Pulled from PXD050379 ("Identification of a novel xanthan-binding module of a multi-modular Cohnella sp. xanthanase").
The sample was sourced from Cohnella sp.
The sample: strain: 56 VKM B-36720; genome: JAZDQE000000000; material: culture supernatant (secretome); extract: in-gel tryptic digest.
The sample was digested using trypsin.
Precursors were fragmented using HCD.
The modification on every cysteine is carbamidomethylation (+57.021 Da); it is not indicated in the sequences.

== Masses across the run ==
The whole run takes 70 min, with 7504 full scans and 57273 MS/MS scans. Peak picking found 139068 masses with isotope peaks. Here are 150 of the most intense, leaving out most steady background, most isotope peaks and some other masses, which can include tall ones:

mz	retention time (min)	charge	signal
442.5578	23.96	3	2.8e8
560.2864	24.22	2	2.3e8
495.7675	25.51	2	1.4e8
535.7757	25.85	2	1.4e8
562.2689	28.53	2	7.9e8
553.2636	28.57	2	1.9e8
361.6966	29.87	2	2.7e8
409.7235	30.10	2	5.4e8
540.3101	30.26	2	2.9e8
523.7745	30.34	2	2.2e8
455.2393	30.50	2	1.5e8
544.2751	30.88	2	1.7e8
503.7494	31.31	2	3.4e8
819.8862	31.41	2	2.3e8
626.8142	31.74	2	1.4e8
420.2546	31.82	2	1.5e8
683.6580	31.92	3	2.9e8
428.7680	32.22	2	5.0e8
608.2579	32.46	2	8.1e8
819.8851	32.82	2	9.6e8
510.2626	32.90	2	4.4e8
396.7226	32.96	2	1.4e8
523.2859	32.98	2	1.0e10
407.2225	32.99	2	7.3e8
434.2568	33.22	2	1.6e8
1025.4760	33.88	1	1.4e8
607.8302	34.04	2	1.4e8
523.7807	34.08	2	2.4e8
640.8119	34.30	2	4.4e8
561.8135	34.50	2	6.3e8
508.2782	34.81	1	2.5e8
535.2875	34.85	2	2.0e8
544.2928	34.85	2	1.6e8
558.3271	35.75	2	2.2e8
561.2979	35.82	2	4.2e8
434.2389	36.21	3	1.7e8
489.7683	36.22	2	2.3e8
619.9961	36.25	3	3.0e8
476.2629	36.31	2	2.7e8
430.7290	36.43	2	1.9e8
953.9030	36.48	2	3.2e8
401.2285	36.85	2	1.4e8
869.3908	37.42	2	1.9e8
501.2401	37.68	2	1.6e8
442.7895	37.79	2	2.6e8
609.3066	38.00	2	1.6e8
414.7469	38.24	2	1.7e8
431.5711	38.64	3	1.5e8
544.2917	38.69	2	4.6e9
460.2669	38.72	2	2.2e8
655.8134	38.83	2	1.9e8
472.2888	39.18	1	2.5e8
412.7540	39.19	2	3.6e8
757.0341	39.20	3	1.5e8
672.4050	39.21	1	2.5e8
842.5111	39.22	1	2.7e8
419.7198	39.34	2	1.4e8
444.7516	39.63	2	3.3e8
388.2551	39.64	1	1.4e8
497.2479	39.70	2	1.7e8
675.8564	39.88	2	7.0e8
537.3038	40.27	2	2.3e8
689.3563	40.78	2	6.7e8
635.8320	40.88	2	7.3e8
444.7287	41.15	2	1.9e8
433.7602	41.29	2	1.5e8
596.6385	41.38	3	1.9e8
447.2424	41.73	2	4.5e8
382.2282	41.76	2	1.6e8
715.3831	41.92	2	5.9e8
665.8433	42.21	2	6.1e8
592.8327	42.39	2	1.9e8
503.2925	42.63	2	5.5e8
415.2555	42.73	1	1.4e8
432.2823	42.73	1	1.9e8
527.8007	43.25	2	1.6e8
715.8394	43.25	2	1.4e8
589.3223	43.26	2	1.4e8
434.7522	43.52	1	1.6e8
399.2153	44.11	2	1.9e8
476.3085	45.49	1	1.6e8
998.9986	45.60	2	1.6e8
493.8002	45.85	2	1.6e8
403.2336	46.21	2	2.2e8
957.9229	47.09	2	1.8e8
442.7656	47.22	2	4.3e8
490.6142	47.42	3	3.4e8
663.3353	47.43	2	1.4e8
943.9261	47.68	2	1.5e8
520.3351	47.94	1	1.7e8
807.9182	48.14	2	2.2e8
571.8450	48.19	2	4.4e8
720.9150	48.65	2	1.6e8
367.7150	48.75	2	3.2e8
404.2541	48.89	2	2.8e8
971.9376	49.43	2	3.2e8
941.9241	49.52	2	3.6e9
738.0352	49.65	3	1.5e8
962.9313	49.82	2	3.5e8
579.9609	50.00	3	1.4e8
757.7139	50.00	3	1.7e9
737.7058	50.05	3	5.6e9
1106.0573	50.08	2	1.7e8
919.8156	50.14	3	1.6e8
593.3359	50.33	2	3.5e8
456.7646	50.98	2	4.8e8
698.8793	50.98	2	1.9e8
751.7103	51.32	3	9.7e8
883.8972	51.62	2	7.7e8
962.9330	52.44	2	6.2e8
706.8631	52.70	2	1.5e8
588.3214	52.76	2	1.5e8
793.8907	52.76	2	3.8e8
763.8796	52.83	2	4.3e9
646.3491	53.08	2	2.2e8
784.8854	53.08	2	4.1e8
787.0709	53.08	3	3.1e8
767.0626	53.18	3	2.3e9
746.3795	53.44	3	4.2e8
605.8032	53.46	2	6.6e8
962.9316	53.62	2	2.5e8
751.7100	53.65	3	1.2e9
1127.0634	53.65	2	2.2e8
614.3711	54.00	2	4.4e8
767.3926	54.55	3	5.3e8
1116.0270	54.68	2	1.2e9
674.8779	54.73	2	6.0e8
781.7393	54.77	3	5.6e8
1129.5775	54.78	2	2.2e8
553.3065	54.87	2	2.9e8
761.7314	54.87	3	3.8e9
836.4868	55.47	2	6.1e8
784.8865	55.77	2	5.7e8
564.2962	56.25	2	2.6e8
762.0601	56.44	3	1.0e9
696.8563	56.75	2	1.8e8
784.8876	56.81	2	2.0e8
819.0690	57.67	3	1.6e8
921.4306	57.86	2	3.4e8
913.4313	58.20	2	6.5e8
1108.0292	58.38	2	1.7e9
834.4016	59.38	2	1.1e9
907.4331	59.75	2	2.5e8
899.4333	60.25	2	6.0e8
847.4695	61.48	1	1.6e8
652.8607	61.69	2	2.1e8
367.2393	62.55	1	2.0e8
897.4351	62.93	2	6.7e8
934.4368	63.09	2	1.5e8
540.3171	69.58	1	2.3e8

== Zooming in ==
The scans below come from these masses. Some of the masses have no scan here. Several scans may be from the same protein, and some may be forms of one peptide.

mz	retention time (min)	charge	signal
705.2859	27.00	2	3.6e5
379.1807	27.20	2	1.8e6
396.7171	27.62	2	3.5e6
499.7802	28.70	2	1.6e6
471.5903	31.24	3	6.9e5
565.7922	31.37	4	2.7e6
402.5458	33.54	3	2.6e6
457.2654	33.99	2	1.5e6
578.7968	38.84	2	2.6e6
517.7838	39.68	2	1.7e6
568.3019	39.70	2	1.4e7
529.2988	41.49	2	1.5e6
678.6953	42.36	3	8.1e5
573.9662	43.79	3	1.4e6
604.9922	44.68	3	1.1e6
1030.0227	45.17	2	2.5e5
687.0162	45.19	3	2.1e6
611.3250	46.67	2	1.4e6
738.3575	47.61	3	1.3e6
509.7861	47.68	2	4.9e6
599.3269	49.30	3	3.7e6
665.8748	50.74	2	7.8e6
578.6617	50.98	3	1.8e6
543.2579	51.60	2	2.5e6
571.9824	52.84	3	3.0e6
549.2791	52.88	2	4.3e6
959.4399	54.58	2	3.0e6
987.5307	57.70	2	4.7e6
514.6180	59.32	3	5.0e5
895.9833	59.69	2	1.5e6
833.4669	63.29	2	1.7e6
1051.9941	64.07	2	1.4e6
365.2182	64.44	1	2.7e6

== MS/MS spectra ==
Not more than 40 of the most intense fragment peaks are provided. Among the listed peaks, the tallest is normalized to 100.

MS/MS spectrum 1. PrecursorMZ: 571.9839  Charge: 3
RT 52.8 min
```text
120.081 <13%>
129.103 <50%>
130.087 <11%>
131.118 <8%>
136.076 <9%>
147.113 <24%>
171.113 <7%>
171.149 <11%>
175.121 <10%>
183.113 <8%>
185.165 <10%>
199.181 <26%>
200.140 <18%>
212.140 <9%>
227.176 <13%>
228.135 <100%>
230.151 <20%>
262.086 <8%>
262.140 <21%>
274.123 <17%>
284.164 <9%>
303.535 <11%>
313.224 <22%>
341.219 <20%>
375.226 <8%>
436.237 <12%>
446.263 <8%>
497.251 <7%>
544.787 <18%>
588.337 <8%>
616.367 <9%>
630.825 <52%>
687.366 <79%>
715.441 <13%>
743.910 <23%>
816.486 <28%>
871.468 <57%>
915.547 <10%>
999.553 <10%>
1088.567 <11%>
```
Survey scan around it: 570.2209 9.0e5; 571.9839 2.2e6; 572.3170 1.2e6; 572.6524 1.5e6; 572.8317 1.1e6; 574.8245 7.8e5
Putative IDs:
1) GGLILCTKPWAAAIDK	confident, 99%
Fragment assignments:
129.10	y1-H2O
130.09	y1-NH3
147.11	y1
171.11	internal GL
199.18	internal LI-CO
200.14	a3
212.14	internal TK-H2O
227.18	internal LI
228.14	b3
230.15	internal TK
262.09	internal CT
262.14	y2
274.12	internal LC
313.22	a4
341.22	b4
375.23	y3
436.24	y8++
446.26	y4
497.25	internal PWAAA
588.34	y6
630.83	y11++
687.37	y12++
743.91	y13++
871.47	y8

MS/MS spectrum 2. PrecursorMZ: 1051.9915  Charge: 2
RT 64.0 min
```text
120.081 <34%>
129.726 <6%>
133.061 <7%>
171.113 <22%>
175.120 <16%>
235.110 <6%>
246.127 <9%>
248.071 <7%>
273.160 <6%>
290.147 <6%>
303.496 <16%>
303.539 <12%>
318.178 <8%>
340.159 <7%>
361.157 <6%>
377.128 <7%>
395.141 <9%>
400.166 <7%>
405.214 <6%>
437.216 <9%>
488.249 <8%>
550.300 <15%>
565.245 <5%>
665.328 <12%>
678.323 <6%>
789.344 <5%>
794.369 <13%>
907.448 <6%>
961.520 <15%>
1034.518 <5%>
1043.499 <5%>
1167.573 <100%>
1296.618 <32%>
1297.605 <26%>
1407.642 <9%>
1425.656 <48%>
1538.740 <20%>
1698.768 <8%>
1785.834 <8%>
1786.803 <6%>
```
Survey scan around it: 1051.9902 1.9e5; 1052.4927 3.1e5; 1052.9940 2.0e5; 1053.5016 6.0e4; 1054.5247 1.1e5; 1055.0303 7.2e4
Putative IDs:
1) VAFSCIEEPYLEDLFDR	confident, 99%
Fragment assignments:
120.08	Imm-F
171.11	b2
175.12	y1
235.11	internal FS
248.07	internal SC
290.15	y2
318.18	b3
361.16	internal SCI
377.13	internal FSC-H2O
395.14	internal FSC
405.21	b4
437.22	y3
550.30	y4
565.25	b5
665.33	y5
678.32	b6
794.37	y6
907.45	y7
1167.57	y9
1296.62	y10
1407.64	y11-H2O
1425.66	y11
1538.74	y12
1698.77	y13

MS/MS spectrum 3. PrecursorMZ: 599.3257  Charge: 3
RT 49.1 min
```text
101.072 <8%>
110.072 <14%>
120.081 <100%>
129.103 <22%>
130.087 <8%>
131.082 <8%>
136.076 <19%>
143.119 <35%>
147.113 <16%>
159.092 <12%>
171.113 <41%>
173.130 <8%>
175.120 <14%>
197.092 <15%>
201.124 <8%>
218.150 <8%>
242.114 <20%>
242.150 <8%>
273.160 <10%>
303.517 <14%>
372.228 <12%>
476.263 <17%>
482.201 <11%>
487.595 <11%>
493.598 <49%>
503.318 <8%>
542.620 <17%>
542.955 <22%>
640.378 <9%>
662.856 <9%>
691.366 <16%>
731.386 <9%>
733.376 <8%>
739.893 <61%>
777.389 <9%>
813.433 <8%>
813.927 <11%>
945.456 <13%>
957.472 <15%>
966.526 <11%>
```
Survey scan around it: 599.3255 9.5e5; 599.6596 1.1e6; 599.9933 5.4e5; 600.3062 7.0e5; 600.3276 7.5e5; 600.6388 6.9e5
Putative IDs:
1) AVFPGTQGGPLMHTIAAK	probable, 90%
Fragment assignments:
101.07	Imm-Q
110.07	Imm-H
120.08	Imm-F
129.10	y1-H2O
130.09	y1-NH3
143.12	a2
147.11	y1
171.11	b2
201.12	y2-NH3
218.15	y2
493.60	y15+++
503.32	y5
542.62	y16+++
542.96	y16+++ M+1
640.38	y6
662.86	y13++
691.37	y14++
731.39	y15-NH3++
739.89	y15++
813.43	y16++
813.93	y16++ M+1

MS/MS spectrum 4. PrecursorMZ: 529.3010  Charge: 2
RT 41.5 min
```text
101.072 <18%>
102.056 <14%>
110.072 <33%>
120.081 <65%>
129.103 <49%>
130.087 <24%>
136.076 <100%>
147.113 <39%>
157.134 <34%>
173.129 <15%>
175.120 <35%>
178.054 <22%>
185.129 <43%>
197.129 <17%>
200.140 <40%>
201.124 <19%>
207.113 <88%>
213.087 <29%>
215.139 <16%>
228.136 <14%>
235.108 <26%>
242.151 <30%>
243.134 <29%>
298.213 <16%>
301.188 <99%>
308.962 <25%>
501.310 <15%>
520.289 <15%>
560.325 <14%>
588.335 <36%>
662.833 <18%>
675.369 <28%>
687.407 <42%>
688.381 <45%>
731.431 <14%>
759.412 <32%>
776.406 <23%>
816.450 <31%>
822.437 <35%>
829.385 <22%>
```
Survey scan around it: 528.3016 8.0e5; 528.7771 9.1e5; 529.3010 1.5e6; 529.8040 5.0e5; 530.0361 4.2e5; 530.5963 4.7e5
Putative IDs:
1) GALEVSSLPGK	confident, 99%
Fragment assignments:
101.07	a2
102.06	Imm-E
129.10	y1-H2O
130.09	y1-NH3
147.11	y1
242.15	b3
301.19	y3
501.31	y5
520.29	prec-H2O++
588.34	y6
687.41	y7
816.45	y8

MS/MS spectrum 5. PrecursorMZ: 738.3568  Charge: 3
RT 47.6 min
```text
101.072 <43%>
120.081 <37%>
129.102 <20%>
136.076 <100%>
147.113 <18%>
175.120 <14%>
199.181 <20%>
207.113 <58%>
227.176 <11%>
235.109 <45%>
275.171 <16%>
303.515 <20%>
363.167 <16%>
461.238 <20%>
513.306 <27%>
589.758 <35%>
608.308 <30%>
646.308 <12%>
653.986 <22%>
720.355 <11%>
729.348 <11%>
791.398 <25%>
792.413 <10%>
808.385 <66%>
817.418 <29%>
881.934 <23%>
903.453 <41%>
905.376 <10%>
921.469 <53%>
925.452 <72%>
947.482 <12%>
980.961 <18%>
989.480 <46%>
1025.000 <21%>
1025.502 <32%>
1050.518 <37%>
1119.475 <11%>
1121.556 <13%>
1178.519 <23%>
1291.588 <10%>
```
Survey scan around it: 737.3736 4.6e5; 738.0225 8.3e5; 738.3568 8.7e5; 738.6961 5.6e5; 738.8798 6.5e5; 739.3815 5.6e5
Putative IDs:
1) YAQSEAERNEIIAEFGEGAK selected as M+1	confident, 99%
Fragment assignments:
101.07	Imm-Q
120.08	Imm-F
129.10	y1-H2O
136.08	Imm-Y
147.11	y1
199.18	internal II-CO
207.11	a2
227.18	internal II
235.11	b2
275.17	y3
363.17	b3
461.24	y5
589.76	b10++
608.31	y6
729.35	b13-H2O++
808.39	y8
817.42	y15++
881.93	y16++
903.45	y9-H2O
921.47	y9
925.45	y17++
980.96	y18-NH3++
989.48	y18++
1025.00	y19++
1025.50	y19++ M+1
1178.52	b10
1291.59	b11

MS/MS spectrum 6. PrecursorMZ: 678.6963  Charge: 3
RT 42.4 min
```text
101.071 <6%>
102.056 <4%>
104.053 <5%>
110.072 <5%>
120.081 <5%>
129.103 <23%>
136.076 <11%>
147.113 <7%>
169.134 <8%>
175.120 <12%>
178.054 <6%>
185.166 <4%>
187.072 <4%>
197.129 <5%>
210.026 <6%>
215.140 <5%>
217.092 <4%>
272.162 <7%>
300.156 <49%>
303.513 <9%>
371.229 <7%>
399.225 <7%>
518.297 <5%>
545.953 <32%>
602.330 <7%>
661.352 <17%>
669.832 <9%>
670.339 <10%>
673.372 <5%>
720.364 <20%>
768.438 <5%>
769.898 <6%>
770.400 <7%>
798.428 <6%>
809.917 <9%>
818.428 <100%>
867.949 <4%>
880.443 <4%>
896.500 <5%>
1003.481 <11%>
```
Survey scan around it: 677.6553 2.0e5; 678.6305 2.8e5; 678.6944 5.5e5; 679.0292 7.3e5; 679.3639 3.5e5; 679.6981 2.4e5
Putative IDs:
1) ADLVPVGDDQKQHLELTR	confident, 99%
Fragment assignments:
101.07	Imm-Q
102.06	Imm-E
110.07	Imm-H
169.13	internal VP-CO
175.12	y1
187.07	b2
197.13	internal VP
215.14	internal LT
272.16	a3
300.16	b3
371.23	a4
399.23	b4
518.30	y4
720.36	y12++
768.44	y6
769.90	y13++
770.40	y13++ M+1
809.92	y14-NH3++
818.43	y14++
867.95	y15++
896.50	y7

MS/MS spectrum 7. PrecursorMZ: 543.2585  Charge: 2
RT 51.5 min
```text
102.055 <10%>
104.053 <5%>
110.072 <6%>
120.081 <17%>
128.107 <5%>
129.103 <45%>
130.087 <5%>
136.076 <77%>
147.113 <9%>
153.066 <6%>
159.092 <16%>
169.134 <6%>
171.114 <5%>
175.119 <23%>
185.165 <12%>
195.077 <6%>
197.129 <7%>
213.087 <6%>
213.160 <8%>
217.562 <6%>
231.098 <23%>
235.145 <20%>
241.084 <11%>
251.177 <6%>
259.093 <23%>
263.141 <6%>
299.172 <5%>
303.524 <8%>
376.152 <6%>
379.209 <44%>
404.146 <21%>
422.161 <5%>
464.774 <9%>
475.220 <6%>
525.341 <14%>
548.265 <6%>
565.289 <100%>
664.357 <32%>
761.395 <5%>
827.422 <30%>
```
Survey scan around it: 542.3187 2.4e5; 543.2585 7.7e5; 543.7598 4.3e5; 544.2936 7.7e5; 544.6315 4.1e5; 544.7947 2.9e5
Putative IDs:
1) EEYVWGFR	confident, 99%
Fragment assignments:
102.06	a1
120.08	Imm-F
136.08	Imm-Y
159.09	Imm-W
175.12	y1
231.10	a2
235.15	internal YV-CO
241.08	b2-H2O
259.09	b2
263.14	internal YV
379.21	y3
404.15	b3-H2O
548.27	y4-NH3
565.29	y4
664.36	y5
827.42	y6

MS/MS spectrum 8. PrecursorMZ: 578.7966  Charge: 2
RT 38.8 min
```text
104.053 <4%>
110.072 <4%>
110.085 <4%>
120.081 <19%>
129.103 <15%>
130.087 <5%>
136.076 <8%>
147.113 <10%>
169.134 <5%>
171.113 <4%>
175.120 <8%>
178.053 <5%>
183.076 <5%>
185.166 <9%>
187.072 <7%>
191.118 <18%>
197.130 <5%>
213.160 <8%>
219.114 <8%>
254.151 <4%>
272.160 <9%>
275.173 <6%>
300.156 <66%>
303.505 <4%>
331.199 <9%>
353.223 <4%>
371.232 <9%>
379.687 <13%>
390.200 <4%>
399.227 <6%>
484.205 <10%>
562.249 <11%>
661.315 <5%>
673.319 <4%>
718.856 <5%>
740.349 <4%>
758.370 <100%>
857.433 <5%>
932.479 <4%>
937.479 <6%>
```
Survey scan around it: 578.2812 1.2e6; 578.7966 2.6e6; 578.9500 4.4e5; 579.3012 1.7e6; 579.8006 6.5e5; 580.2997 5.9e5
Compared with scan 6, this peptide measures about 877.49 Da lighter. Shared peaks include scan 6's b2, b3 and b4. Moved by the same mass, divided by the ion's charge: that scan's y14++ to 379.69 (y7++ here).
Putative IDs:
1) ADLVPVGDDQK	confident, 99%
Fragment assignments:
129.10	y1-H2O
130.09	y1-NH3
147.11	y1
169.13	internal VP-CO
185.17	internal LV-CO
187.07	b2
197.13	internal VP
213.16	internal LV
254.15	internal PVG
272.16	a3
275.17	y2
300.16	b3
353.22	internal VPVG
371.23	a4
379.69	y7++
390.20	y3
399.23	b4
484.21	internal PVGDD
562.25	y5
661.32	y6
758.37	y7
857.43	y8

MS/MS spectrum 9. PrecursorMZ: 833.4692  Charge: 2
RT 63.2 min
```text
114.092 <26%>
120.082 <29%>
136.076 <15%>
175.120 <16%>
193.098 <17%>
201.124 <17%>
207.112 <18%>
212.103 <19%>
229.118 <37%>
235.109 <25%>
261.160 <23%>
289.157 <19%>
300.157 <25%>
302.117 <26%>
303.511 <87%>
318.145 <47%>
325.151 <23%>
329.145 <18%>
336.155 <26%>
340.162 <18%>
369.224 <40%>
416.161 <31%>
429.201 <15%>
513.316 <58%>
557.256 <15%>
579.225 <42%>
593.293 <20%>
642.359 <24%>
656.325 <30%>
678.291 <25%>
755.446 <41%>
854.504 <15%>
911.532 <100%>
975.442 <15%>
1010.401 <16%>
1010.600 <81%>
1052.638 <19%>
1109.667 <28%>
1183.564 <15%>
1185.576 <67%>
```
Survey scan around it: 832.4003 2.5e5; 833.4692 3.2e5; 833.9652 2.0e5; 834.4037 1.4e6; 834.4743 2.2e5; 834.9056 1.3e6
Putative IDs:
1) DLAEQVVGVLEPLQR	confident, 99%
Fragment assignments:
175.12	y1
201.12	a2
229.12	b2
300.16	b3
329.15	internal AEQ
429.20	b4
513.32	y4
557.26	b5
642.36	y5
656.33	b6
755.45	y6
854.50	y7
911.53	y8
1010.60	y9
1109.67	y10

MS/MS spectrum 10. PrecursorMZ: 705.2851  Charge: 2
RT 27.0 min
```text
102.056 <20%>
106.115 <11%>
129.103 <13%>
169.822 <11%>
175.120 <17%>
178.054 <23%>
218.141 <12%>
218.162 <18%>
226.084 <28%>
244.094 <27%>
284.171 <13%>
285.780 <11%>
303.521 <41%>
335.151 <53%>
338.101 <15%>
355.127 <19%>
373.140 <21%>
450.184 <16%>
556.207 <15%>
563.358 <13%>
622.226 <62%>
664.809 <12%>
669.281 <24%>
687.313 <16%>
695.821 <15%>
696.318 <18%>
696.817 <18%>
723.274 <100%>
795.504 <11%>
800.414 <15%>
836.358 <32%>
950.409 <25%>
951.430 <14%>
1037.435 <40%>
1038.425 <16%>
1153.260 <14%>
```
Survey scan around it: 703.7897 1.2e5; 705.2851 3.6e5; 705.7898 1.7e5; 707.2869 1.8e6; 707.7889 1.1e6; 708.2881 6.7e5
Putative IDs:
1) ENESNLTGDDCR	confident, 99%
Fragment assignments:
102.06	a1
175.12	y1
226.08	b2-H2O
244.09	b2
335.15	y2
355.13	b3-H2O
373.14	b3
450.18	y3
556.21	b5-H2O
622.23	y5
669.28	b6-H2O
723.27	y6
836.36	y7
950.41	y8
1037.44	y9

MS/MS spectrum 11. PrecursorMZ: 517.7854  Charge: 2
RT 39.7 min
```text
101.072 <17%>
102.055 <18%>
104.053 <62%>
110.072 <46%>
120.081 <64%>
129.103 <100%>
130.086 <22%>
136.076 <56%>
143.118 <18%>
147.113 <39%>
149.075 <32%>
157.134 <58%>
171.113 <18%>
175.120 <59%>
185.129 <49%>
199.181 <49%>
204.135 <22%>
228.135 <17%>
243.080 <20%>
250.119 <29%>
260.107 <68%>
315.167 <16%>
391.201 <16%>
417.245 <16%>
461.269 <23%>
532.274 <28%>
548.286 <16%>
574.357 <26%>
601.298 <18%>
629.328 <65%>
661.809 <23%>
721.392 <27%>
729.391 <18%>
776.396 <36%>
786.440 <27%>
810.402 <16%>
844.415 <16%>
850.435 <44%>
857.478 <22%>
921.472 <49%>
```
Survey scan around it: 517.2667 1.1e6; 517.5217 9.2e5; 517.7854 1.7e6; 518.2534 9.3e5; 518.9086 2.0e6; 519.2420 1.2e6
Putative IDs:
1) IAEM(ox)LSGLGK	confident, 99%
Fragment assignments:
102.06	Imm-E
104.05	Imm-M
129.10	y1-H2O
130.09	y1-NH3
147.11	y1
157.13	a2
185.13	b2
204.14	y2
228.14	internal GLG
315.17	internal SGLG
461.27	y5
574.36	y6
721.39	y7
786.44	y8-CH4SO
850.44	y8
857.48	y9-CH4SO
921.47	y9

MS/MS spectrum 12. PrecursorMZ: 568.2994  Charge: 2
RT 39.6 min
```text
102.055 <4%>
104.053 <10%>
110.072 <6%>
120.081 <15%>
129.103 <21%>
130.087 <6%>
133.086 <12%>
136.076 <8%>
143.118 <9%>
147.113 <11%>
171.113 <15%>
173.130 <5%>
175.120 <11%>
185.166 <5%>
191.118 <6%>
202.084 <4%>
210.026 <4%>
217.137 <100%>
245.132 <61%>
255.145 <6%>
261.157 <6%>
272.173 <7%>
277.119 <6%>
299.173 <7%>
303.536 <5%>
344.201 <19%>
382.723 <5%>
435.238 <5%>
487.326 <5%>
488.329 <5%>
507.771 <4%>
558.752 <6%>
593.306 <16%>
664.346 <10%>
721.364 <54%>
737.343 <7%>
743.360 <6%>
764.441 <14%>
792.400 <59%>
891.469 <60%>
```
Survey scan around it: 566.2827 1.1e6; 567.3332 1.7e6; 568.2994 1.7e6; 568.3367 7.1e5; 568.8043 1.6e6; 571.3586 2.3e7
Putative IDs:
1) MIVAGASAYPR	confident, 99%
Fragment assignments:
104.05	Imm-M
136.08	Imm-Y
143.12	internal VA-CO
171.11	internal VA
175.12	y1
217.14	a2
245.13	b2
255.15	y2-NH3
272.17	y2
299.17	internal VAGA
344.20	b3
435.24	y3
593.31	y5
664.35	y6
721.36	y7
792.40	y8
891.47	y9

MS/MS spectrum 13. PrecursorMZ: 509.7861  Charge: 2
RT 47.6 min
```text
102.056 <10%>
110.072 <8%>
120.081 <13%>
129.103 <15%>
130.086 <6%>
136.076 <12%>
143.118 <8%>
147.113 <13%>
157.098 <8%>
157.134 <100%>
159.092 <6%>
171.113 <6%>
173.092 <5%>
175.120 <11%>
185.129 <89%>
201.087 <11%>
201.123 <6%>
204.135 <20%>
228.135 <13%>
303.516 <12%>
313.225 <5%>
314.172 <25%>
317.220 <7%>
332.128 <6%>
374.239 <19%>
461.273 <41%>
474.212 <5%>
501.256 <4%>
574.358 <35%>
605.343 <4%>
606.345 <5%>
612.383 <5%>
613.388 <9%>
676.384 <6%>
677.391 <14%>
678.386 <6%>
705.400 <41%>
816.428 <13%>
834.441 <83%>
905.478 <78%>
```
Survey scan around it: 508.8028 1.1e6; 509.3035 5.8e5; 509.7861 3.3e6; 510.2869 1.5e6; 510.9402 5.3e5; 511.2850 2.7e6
Relative to scan 11, this peptide measures about 16.00 Da lighter. The peaks in common include that scan's b2, y1, y2, y5 and y6. Moved by the same mass: that scan's y7 to 705.40, y8 to 834.44, y9 to 905.48.
Putative IDs:
1) IAEMLSGLGK	confident, 99%
Fragment assignments:
102.06	Imm-E
129.10	y1-H2O
130.09	y1-NH3
143.12	internal GL-CO
147.11	y1
157.13	a2
171.11	internal GL
173.09	internal AE-CO
185.13	b2
201.09	internal AE
201.12	internal LS
204.14	y2
228.14	internal GLG
314.17	b3
317.22	y3
332.13	internal AEM
374.24	y4
461.27	y5
574.36	y6
705.40	y7
816.43	y8-H2O
834.44	y8
905.48	y9

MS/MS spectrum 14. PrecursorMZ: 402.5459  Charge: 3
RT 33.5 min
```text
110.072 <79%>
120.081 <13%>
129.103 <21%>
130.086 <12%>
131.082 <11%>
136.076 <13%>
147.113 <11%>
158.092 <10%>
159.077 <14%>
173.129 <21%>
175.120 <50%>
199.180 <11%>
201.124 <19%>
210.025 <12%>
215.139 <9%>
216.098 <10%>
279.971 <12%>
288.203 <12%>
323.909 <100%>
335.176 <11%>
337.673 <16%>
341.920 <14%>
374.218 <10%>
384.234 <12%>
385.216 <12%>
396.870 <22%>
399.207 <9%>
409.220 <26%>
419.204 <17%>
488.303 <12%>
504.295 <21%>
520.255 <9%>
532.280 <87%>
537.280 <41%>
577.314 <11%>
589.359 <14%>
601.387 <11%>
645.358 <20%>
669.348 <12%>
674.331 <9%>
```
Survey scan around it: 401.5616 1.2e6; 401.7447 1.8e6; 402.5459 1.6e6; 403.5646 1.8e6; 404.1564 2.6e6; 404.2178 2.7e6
Putative IDs:
1) RDFIHQYAR	confident, 99%
Fragment assignments:
110.07	Imm-H
120.08	Imm-F
136.08	Imm-Y
158.09	y1-NH3
175.12	y1
335.18	b5++
337.67	y5++
396.87	prec-NH3+++
399.21	b6++
409.22	y3
419.20	b3
520.26	y4-NH3
537.28	y4
669.35	b5
674.33	y5

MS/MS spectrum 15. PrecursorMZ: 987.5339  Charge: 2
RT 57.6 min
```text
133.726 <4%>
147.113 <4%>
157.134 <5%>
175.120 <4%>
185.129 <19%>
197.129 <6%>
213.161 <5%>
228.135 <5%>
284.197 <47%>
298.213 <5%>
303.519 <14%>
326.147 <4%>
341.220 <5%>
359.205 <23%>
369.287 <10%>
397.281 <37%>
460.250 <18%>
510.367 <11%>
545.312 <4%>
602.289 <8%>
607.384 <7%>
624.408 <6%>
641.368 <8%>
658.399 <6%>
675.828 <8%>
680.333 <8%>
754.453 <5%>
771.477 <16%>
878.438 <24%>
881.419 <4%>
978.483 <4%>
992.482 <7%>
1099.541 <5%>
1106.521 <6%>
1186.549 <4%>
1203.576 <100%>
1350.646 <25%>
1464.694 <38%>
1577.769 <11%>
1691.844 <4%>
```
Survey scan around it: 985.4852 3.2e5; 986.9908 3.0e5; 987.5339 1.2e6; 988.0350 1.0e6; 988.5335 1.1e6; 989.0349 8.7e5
Putative IDs:
1) AIVLLNFPNNPTGYTPSR	confident, 99%
Fragment assignments:
157.13	a2
175.12	y1
185.13	b2
213.16	internal IV
228.14	internal LN
284.20	b3
326.15	internal PNN
341.22	internal LLN
359.21	y3
369.29	a4
397.28	b4
460.25	y4
510.37	b5
602.29	y11++
607.38	b6-NH3
624.41	b6
675.83	y12++
680.33	y6
754.45	b7-NH3
771.48	b7
878.44	y8
992.48	y9
1106.52	y10
1186.55	y11-NH3
1203.58	y11
1350.65	y12
1464.69	y13
1577.77	y14

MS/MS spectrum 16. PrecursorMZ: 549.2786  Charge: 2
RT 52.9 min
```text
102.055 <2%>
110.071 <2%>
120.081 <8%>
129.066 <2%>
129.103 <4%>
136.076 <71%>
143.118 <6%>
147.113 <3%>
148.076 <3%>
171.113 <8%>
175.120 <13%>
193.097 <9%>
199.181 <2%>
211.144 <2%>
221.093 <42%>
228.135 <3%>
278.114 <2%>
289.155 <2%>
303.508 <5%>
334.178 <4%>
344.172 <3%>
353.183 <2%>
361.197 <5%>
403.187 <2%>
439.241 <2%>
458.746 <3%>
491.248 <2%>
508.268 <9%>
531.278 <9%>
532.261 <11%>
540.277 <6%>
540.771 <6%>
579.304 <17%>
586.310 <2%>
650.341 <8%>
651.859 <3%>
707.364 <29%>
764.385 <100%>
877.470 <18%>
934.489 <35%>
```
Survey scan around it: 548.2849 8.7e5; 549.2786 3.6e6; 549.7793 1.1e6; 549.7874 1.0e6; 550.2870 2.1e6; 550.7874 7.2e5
Putative IDs:
1) YGLGGAAFWR	probable, 90%
Fragment assignments:
120.08	Imm-F
129.07	internal GA
136.08	Imm-Y
143.12	internal GL-CO
171.11	internal GL
175.12	y1
193.10	a2
221.09	b2
228.14	internal GLG
334.18	b3
344.17	y2-NH3
361.20	y2
439.24	y8++
508.27	y3
540.28	prec-H2O++
540.77	prec-NH3++
579.30	y4
650.34	y5
707.36	y6
764.39	y7
877.47	y8
934.49	y9

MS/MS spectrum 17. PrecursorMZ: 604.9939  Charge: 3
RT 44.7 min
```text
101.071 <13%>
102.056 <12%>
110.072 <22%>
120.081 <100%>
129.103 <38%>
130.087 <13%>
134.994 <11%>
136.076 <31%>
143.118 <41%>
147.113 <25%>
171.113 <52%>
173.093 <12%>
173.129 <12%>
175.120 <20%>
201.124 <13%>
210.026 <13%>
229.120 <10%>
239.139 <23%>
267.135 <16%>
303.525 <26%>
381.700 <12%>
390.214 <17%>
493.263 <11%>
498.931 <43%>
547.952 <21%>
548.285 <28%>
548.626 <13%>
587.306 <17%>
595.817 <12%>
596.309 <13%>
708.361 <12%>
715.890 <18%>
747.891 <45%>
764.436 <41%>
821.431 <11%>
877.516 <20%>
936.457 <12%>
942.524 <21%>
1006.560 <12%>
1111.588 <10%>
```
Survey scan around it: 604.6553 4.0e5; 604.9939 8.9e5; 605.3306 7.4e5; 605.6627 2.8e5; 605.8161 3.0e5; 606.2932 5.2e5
Putative IDs:
1) AVFPGTQGGPLM(ox)HTIAAK selected as M+1	possible, 55%
Fragment assignments:
101.07	Imm-Q
110.07	Imm-H
120.08	Imm-F
129.10	y1-H2O
130.09	y1-NH3
143.12	a2
147.11	y1
171.11	b2
201.12	y2-NH3
498.93	y15+++
547.95	y16+++
548.29	y16+++ M+1
715.89	y15-CH4SO++
747.89	y15++
821.43	y16++
1111.59	y11

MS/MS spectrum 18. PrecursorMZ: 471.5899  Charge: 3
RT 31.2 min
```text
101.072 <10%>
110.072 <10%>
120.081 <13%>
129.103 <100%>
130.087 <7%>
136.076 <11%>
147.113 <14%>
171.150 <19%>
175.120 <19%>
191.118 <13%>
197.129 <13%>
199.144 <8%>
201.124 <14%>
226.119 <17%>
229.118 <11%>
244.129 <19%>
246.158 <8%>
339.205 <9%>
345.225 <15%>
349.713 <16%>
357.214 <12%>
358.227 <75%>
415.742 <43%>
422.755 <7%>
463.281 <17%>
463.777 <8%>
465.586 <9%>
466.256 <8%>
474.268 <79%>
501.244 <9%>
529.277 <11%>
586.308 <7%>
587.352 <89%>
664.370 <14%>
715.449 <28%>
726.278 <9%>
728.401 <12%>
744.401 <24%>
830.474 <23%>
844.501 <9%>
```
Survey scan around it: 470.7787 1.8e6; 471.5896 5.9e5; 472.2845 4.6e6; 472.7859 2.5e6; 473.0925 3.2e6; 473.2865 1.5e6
Putative IDs:
1) QLNDTIAKEQPR	possible, 60%
Fragment assignments:
101.07	a1
175.12	y1
465.59	prec-H2O+++
529.28	y4
586.31	y10++
728.40	y6

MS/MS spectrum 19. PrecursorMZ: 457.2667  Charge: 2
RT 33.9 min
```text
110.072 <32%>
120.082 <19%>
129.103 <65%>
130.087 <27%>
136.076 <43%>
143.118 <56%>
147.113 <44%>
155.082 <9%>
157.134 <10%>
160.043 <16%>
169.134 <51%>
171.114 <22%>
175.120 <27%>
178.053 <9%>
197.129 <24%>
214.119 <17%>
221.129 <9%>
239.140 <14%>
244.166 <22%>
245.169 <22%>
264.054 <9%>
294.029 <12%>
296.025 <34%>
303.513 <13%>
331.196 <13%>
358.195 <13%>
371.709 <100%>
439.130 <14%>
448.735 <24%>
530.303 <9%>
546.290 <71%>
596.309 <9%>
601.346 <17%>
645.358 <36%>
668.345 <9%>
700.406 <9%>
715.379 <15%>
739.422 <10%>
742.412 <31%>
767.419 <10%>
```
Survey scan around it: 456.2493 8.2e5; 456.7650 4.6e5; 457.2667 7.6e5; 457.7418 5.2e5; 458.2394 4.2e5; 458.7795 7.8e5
Putative IDs:
1) GIPVGENVK selected as M+1	confident, 99%
Fragment assignments:
129.10	y1-H2O
130.09	y1-NH3
143.12	a2
147.11	y1
171.11	b2
371.71	y7++
546.29	y5
596.31	internal PVGENV
645.36	y6
742.41	y7

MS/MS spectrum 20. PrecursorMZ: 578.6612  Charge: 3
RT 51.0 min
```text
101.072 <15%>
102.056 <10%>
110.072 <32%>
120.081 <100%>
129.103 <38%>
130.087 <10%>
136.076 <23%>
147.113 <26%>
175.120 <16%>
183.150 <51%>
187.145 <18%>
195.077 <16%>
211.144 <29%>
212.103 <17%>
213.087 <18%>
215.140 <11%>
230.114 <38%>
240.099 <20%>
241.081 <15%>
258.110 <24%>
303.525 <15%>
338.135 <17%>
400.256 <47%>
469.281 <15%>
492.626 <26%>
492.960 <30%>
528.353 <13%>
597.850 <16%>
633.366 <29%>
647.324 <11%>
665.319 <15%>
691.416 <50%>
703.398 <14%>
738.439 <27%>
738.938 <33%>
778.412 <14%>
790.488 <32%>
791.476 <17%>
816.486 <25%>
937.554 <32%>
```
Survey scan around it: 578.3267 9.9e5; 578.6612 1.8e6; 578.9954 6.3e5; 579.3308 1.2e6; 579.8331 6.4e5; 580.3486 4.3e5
Putative IDs:
1) QEPLAGSLFVYKPGVK selected as M+1	confident, 99%
Fragment assignments:
101.07	a1
102.06	Imm-E
120.08	Imm-F
129.10	y1-H2O
130.09	y1-NH3
136.08	Imm-Y
147.11	y1
183.15	internal PL-CO
211.14	internal PL
230.11	a2
240.10	b2-H2O
241.08	b2-NH3
258.11	b2
338.14	b3-NH3
400.26	y4
469.28	y8++
492.63	y14+++
492.96	y14+++ M+1
528.35	y5
597.85	y11++
633.37	y12++
691.42	y6
738.44	y14++
738.94	y14++ M+1
778.41	b8-H2O
790.49	y7
937.55	y8

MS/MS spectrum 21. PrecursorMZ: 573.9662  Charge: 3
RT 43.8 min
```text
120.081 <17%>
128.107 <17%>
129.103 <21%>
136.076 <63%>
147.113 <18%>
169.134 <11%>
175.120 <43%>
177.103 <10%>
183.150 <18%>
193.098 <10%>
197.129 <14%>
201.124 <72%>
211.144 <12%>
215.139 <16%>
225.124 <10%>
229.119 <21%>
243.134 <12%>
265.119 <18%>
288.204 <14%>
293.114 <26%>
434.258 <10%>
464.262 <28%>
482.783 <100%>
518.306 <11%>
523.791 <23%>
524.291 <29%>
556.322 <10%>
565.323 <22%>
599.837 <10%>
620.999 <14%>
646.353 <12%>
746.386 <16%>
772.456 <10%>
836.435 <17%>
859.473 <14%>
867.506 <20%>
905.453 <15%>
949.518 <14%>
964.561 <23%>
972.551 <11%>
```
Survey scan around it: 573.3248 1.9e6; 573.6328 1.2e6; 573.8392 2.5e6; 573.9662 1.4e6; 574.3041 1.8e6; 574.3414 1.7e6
Putative IDs:
1) DIYEYAPPAGKPELR selected as M+1	confident, 99%
Fragment assignments:
136.08	Imm-Y
175.12	y1
201.12	a2
215.14	internal EL-CO
225.12	internal EL-H2O
229.12	b2
243.13	internal EL
265.12	internal YE-CO
288.20	y2
293.11	internal YE
434.26	y8++
482.78	y9++
518.31	y10++
599.84	y11++
867.51	y8
964.56	y9

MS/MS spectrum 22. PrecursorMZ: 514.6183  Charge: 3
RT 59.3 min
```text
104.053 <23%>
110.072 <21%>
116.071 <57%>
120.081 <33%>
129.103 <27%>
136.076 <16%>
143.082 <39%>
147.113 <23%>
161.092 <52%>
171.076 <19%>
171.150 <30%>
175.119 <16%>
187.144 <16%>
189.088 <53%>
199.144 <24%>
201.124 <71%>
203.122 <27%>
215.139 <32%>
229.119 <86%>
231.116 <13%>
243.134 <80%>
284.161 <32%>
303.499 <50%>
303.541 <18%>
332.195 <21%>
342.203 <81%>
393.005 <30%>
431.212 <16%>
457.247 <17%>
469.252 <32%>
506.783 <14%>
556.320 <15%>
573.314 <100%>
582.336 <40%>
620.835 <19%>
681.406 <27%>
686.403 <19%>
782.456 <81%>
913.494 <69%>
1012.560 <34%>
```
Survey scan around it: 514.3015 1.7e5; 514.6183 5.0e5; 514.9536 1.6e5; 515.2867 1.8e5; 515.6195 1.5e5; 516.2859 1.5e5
Putative IDs:
1) STLEVVMTVLHAGGK	confident, 99%
Fragment assignments:
104.05	Imm-M
110.07	Imm-H
129.10	y1-H2O
147.11	y1
161.09	a2
171.08	b2-H2O
171.15	internal VV-CO
187.14	internal TL-CO
189.09	b2
199.14	internal VV
201.12	internal TV
203.12	internal VM-CO
215.14	internal TL
229.12	internal EV
231.12	internal VM
243.13	internal LE
284.16	b3-H2O
332.20	y4
342.20	internal LEV
431.21	b4
457.25	y9++
469.25	y5
506.78	y10++
556.32	y11++
582.34	y6
620.84	y12++
681.41	y7
782.46	y8
913.49	y9
1012.56	y10

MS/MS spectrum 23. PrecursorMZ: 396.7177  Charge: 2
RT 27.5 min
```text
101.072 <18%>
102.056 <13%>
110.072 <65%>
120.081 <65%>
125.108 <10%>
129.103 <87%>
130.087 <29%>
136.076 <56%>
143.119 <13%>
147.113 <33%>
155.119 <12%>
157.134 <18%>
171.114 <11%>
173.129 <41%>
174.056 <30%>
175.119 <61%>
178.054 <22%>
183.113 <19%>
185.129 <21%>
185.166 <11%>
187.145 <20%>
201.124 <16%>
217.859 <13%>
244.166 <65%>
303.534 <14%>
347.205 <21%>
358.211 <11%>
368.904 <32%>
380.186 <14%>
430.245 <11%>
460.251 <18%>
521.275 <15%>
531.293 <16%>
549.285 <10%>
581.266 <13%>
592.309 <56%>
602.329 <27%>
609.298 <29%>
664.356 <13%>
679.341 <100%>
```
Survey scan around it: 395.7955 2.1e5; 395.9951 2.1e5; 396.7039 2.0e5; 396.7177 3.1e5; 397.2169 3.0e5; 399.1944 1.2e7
Putative IDs:
1) LSAYNPK	confident, 99%
Fragment assignments:
129.10	y1-H2O
130.09	y1-NH3
136.08	Imm-Y
147.11	y1
173.13	a2
183.11	b2-H2O
201.12	b2
244.17	y2
358.21	y3
521.28	y4
592.31	y5
679.34	y6

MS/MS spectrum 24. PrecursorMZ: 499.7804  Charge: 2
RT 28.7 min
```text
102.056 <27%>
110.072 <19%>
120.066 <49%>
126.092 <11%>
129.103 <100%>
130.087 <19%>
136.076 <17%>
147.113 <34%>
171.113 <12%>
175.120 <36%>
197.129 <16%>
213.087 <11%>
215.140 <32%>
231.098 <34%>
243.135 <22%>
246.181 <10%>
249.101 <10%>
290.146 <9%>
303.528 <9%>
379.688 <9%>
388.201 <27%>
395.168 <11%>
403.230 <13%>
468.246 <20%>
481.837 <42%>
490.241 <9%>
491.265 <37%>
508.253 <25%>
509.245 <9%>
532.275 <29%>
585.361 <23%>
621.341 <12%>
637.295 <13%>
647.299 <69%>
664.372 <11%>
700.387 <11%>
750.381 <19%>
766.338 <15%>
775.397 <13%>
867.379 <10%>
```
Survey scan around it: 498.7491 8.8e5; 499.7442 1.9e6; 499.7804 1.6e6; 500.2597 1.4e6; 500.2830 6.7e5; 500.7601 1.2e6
Putative IDs:
1) (ac)-KQDPEIVK	likely, 75%
Fragment assignments:
102.06	Imm-E
129.10	y1-H2O
130.09	y1-NH3
147.11	y1
171.11	b1
246.18	y2
491.27	prec-NH3++
585.36	y5
700.39	y6

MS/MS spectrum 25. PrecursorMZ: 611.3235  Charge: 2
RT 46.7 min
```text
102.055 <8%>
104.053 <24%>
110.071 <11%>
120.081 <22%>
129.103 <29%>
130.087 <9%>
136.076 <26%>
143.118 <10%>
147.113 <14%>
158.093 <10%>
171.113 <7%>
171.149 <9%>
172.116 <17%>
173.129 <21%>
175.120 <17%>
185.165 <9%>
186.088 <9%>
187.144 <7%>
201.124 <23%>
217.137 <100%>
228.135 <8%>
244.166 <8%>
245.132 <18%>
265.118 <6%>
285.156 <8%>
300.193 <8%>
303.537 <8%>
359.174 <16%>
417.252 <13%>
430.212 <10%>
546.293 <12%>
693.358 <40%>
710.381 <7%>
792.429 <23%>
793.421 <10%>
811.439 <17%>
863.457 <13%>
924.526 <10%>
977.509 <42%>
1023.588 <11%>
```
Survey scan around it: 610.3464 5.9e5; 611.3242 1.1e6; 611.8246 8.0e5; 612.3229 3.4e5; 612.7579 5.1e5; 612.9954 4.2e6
Putative IDs:
1) MINAVFEGGGVK	confident, 99%
Fragment assignments:
102.06	Imm-E
104.05	Imm-M
120.08	Imm-F
129.10	y1-H2O
130.09	y1-NH3
143.12	internal AV-CO
147.11	y1
158.09	internal NA-CO
171.11	internal AV
186.09	internal NA
217.14	a2
228.14	internal IN
245.13	b2
285.16	internal NAV
359.17	b3
417.25	y5
430.21	b4
546.29	y6
693.36	y7
792.43	y8
863.46	y9
977.51	y10

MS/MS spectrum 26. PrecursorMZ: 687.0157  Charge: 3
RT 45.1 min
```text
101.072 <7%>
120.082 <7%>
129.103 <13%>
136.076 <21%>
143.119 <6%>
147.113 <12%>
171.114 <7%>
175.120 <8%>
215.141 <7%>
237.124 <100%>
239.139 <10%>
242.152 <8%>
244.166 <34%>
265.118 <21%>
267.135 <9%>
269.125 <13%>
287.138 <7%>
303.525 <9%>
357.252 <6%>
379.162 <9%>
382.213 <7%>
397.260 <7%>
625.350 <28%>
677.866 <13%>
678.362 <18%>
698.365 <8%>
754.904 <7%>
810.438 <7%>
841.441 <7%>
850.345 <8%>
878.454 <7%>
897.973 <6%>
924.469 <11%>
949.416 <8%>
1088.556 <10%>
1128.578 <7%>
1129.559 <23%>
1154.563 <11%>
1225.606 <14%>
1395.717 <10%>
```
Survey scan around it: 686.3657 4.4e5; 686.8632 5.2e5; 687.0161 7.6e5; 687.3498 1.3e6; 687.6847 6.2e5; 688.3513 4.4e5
Putative IDs:
1) TYNATIGIATENGQPMHLK	confident, 99%
Fragment assignments:
101.07	Imm-Q
129.10	y1-H2O
136.08	Imm-Y
143.12	internal IG-CO
147.11	y1
171.11	internal IG
215.14	internal TI
237.12	a2
242.15	internal GIA
265.12	b2
269.13	internal NAT-H2O
287.14	internal NAT
379.16	b3
397.26	y3
625.35	y5
698.37	y13++
754.90	y14++
810.44	y7
897.97	y17++
924.47	y8
1154.56	y10
1225.61	y11
1395.72	y13

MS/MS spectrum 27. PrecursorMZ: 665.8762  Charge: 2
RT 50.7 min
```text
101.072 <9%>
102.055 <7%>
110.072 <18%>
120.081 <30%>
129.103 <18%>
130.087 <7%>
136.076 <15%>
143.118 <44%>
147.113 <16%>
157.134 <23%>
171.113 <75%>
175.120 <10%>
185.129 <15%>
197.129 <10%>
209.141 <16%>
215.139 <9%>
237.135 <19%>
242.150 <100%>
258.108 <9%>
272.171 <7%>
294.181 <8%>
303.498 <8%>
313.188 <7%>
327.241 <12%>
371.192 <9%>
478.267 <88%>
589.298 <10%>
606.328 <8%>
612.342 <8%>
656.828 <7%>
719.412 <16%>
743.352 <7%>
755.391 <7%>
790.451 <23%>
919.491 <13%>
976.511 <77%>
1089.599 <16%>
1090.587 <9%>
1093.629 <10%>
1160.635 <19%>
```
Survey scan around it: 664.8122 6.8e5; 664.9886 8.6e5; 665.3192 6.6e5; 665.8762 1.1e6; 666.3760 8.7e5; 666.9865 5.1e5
Putative IDs:
1) AVALGEALQPSFK	confident, 99%
Fragment assignments:
101.07	Imm-Q
102.06	Imm-E
120.08	Imm-F
129.10	y1-H2O
130.09	y1-NH3
143.12	a2
147.11	y1
157.13	internal AL-CO
171.11	b2
185.13	internal AL
242.15	b3
258.11	internal GEA
294.18	y2
313.19	internal ALQ
371.19	internal ALGE
478.27	y4
589.30	y5-NH3
606.33	y5
612.34	b7
719.41	y6
790.45	y7
919.49	y8
976.51	y9
1089.60	y10
1160.64	y11

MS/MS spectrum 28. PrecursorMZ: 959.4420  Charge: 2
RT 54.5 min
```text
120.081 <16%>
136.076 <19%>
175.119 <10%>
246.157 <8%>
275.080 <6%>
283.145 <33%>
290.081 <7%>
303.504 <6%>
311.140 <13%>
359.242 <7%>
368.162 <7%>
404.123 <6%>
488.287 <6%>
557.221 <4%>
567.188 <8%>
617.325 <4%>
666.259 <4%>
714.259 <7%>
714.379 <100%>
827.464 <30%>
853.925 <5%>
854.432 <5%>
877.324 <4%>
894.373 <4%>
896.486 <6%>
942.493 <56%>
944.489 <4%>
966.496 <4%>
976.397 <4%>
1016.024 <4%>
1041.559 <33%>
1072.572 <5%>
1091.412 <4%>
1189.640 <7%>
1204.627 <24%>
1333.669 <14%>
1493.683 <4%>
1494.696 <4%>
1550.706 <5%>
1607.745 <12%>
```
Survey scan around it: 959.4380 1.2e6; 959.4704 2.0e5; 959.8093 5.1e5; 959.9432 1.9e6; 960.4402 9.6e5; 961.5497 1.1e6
Putative IDs:
1) FYGGCEYVDIPEEIAR	confident, 99%
Fragment assignments:
120.08	Imm-F
136.08	Imm-Y
175.12	y1
246.16	y2
275.08	internal GGC
283.15	a2
290.08	internal CE
311.14	b2
359.24	y3
368.16	b3
404.12	internal GGCE
488.29	y4
617.33	y5
714.26	b6
714.38	y6
827.46	y7
877.32	b7
942.49	y8
976.40	b8
1041.56	y9
1091.41	b9
1204.63	y10
1333.67	y11
1493.68	y12
1494.70	y12 M+1
1550.71	y13
1607.75	y14

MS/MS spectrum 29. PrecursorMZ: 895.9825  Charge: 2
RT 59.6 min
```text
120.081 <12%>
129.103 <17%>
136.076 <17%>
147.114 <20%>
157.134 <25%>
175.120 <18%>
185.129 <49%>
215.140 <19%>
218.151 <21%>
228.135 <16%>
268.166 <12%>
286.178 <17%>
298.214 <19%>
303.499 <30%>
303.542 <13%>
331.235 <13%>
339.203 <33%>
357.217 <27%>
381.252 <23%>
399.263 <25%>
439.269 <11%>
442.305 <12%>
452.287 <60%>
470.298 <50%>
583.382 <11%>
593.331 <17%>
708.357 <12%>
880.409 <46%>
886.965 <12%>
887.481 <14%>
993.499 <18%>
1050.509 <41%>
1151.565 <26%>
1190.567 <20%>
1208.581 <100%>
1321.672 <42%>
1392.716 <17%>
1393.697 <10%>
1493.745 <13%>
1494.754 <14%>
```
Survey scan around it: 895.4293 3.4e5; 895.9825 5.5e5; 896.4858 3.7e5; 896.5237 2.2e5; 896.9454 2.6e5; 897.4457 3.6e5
Putative IDs:
1) AIITALGTGIGDDFDIAK	confident, 99%
Fragment assignments:
120.08	Imm-F
129.10	y1-H2O
147.11	y1
157.13	a2
185.13	b2
215.14	internal IT
218.15	y2
228.14	internal GIG
268.17	internal ITA-H2O
286.18	internal ITA
298.21	b3
331.24	y3
381.25	b4-H2O
399.26	b4
442.31	a5
452.29	b5-H2O
470.30	b5
583.38	b6
593.33	y5
708.36	y6
880.41	y8
887.48	prec-NH3++
993.50	y9
1050.51	y10
1151.57	y11
1190.57	y12-H2O
1208.58	y12
1321.67	y13
1392.72	y14
1493.75	y15
1494.75	y15 M+1

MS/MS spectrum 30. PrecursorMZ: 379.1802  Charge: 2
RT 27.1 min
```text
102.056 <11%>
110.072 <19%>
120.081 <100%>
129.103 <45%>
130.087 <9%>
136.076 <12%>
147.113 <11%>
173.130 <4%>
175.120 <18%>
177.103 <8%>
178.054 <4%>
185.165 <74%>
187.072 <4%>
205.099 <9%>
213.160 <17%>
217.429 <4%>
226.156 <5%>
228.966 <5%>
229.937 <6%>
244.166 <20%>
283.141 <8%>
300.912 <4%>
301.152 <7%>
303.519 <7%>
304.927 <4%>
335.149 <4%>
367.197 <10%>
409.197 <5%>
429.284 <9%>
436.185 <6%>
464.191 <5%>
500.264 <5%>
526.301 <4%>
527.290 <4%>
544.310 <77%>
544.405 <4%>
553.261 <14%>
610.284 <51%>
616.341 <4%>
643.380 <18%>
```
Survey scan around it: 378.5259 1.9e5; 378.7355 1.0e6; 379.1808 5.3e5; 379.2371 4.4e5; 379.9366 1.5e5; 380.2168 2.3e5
Putative IDs:
1) FGGEGYK	probable, 90%
Fragment assignments:
102.06	Imm-E
120.08	Imm-F
129.10	y1-H2O
130.09	y1-NH3
136.08	Imm-Y
147.11	y1
177.10	a2
205.10	b2
367.20	y3
553.26	y5
610.28	y6

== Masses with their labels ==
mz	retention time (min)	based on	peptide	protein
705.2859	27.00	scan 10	ENESNLTGDDCR	gyrB
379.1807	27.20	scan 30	FGGEGYK	gyrB
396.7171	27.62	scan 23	LSAYNPK	Aminotransferase class I/II-fold pyridoxal phosphate-dependent enzyme (A0ABT6TDI4)
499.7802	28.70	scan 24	(ac)-KQDPEIVK (uncertain)	glyA, if the peptide is right
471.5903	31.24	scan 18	QLNDTIAKEQPR (uncertain)	Aminotransferase class I/II-fold pyridoxal phosphate-dependent enzyme (A0ABT6TDI4), if the peptide is right
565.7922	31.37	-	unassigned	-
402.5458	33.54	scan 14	RDFIHQYAR	gyrB
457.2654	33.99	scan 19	GIPVGENVK selected as M+1	gyrB
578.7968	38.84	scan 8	ADLVPVGDDQK	trpS
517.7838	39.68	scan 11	IAEM(ox)LSGLGK	Aminotransferase class I/II-fold pyridoxal phosphate-dependent enzyme (A0ABT6TDI4)
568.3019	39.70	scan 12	MIVAGASAYPR	glyA
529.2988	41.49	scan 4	GALEVSSLPGK	gyrB
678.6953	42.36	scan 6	ADLVPVGDDQKQHLELTR	trpS
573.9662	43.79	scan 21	DIYEYAPPAGKPELR selected as M+1	Aminotransferase class I/II-fold pyridoxal phosphate-dependent enzyme (A0ABT6TDI4)
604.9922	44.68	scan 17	AVFPGTQGGPLM(ox)HTIAAK selected as M+1 (uncertain)	glyA, if the peptide is right
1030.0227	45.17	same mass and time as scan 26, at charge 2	TYNATIGIATENGQPMHLK	Aminotransferase class I/II-fold pyridoxal phosphate-dependent enzyme (A0ABT6TDI4)
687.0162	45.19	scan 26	TYNATIGIATENGQPMHLK	Aminotransferase class I/II-fold pyridoxal phosphate-dependent enzyme (A0ABT6TDI4)
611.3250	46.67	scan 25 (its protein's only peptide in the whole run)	MINAVFEGGGVK	Patatin-like phospholipase family protein (A0ABT6THB9) (rests on one peptide)
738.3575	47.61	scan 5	YAQSEAERNEIIAEFGEGAK selected as M+1	gyrB
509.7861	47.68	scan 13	IAEMLSGLGK	Aminotransferase class I/II-fold pyridoxal phosphate-dependent enzyme (A0ABT6TDI4)
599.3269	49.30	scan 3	AVFPGTQGGPLMHTIAAK	glyA
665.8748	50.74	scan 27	AVALGEALQPSFK	glyA
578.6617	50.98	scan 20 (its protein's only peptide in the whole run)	QEPLAGSLFVYKPGVK selected as M+1	Regucalcin (A0A3D9IRY0) (rests on one peptide)
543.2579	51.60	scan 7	EEYVWGFR	Aminotransferase class I/II-fold pyridoxal phosphate-dependent enzyme (A0ABT6TDI4)
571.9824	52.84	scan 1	GGLILCTKPWAAAIDK	glyA
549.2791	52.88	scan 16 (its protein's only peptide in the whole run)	YGLGGAAFWR	Stalk domain-containing protein (A0ABT6TG56) (rests on one peptide)
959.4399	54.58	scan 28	FYGGCEYVDIPEEIAR	glyA
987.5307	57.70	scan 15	AIVLLNFPNNPTGYTPSR	Aminotransferase class I/II-fold pyridoxal phosphate-dependent enzyme (A0ABT6TDI4)
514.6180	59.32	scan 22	STLEVVMTVLHAGGK	gyrB
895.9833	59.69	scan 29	AIITALGTGIGDDFDIAK	gyrB
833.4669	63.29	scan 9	DLAEQVVGVLEPLQR	trpS
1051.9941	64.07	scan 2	VAFSCIEEPYLEDLFDR	Aminotransferase class I/II-fold pyridoxal phosphate-dependent enzyme (A0ABT6TDI4)
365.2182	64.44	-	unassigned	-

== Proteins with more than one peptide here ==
- Scans 1, 3, 12, 27 and 28: 5 peptides of Serine hydroxymethyltransferase (glyA, A0ABT6TTN9, Cohnella hashimotonis). These scans cover residues 61-76, 167-177 and 234-280 of its 416 residues. Scans 17 and 24 may belong here too.
- Scans 2, 7, 11, 13, 15, 21, 23 and 26: 7 peptides of Aminotransferase class I/II-fold pyridoxal phosphate-dependent enzyme (KB449_05360, A0ABT6TDI4, Cohnella hashimotonis). These scans cover residues 19-28, 50-68, 74-95, 193-210, 273-280 and 405-421 of its 437 residues. Scan 18 may belong here too.
- Scans 4, 5, 10, 14, 19, 22, 29 and 30: 8 peptides of DNA gyrase subunit B (gyrB, A0ABT6TT34, Cohnella hashimotonis). These scans cover residues 79-87, 91-112, 307-318, 398-408, 471-488, 546-565 and 621-629 of its 636 residues.
- Scans 6, 8 and 9: 3 peptides of Tryptophan--tRNA ligase (trpS, A0ABT6TBM4, Cohnella hashimotonis). These scans cover residues 144-161 and 277-291 of its 335 residues.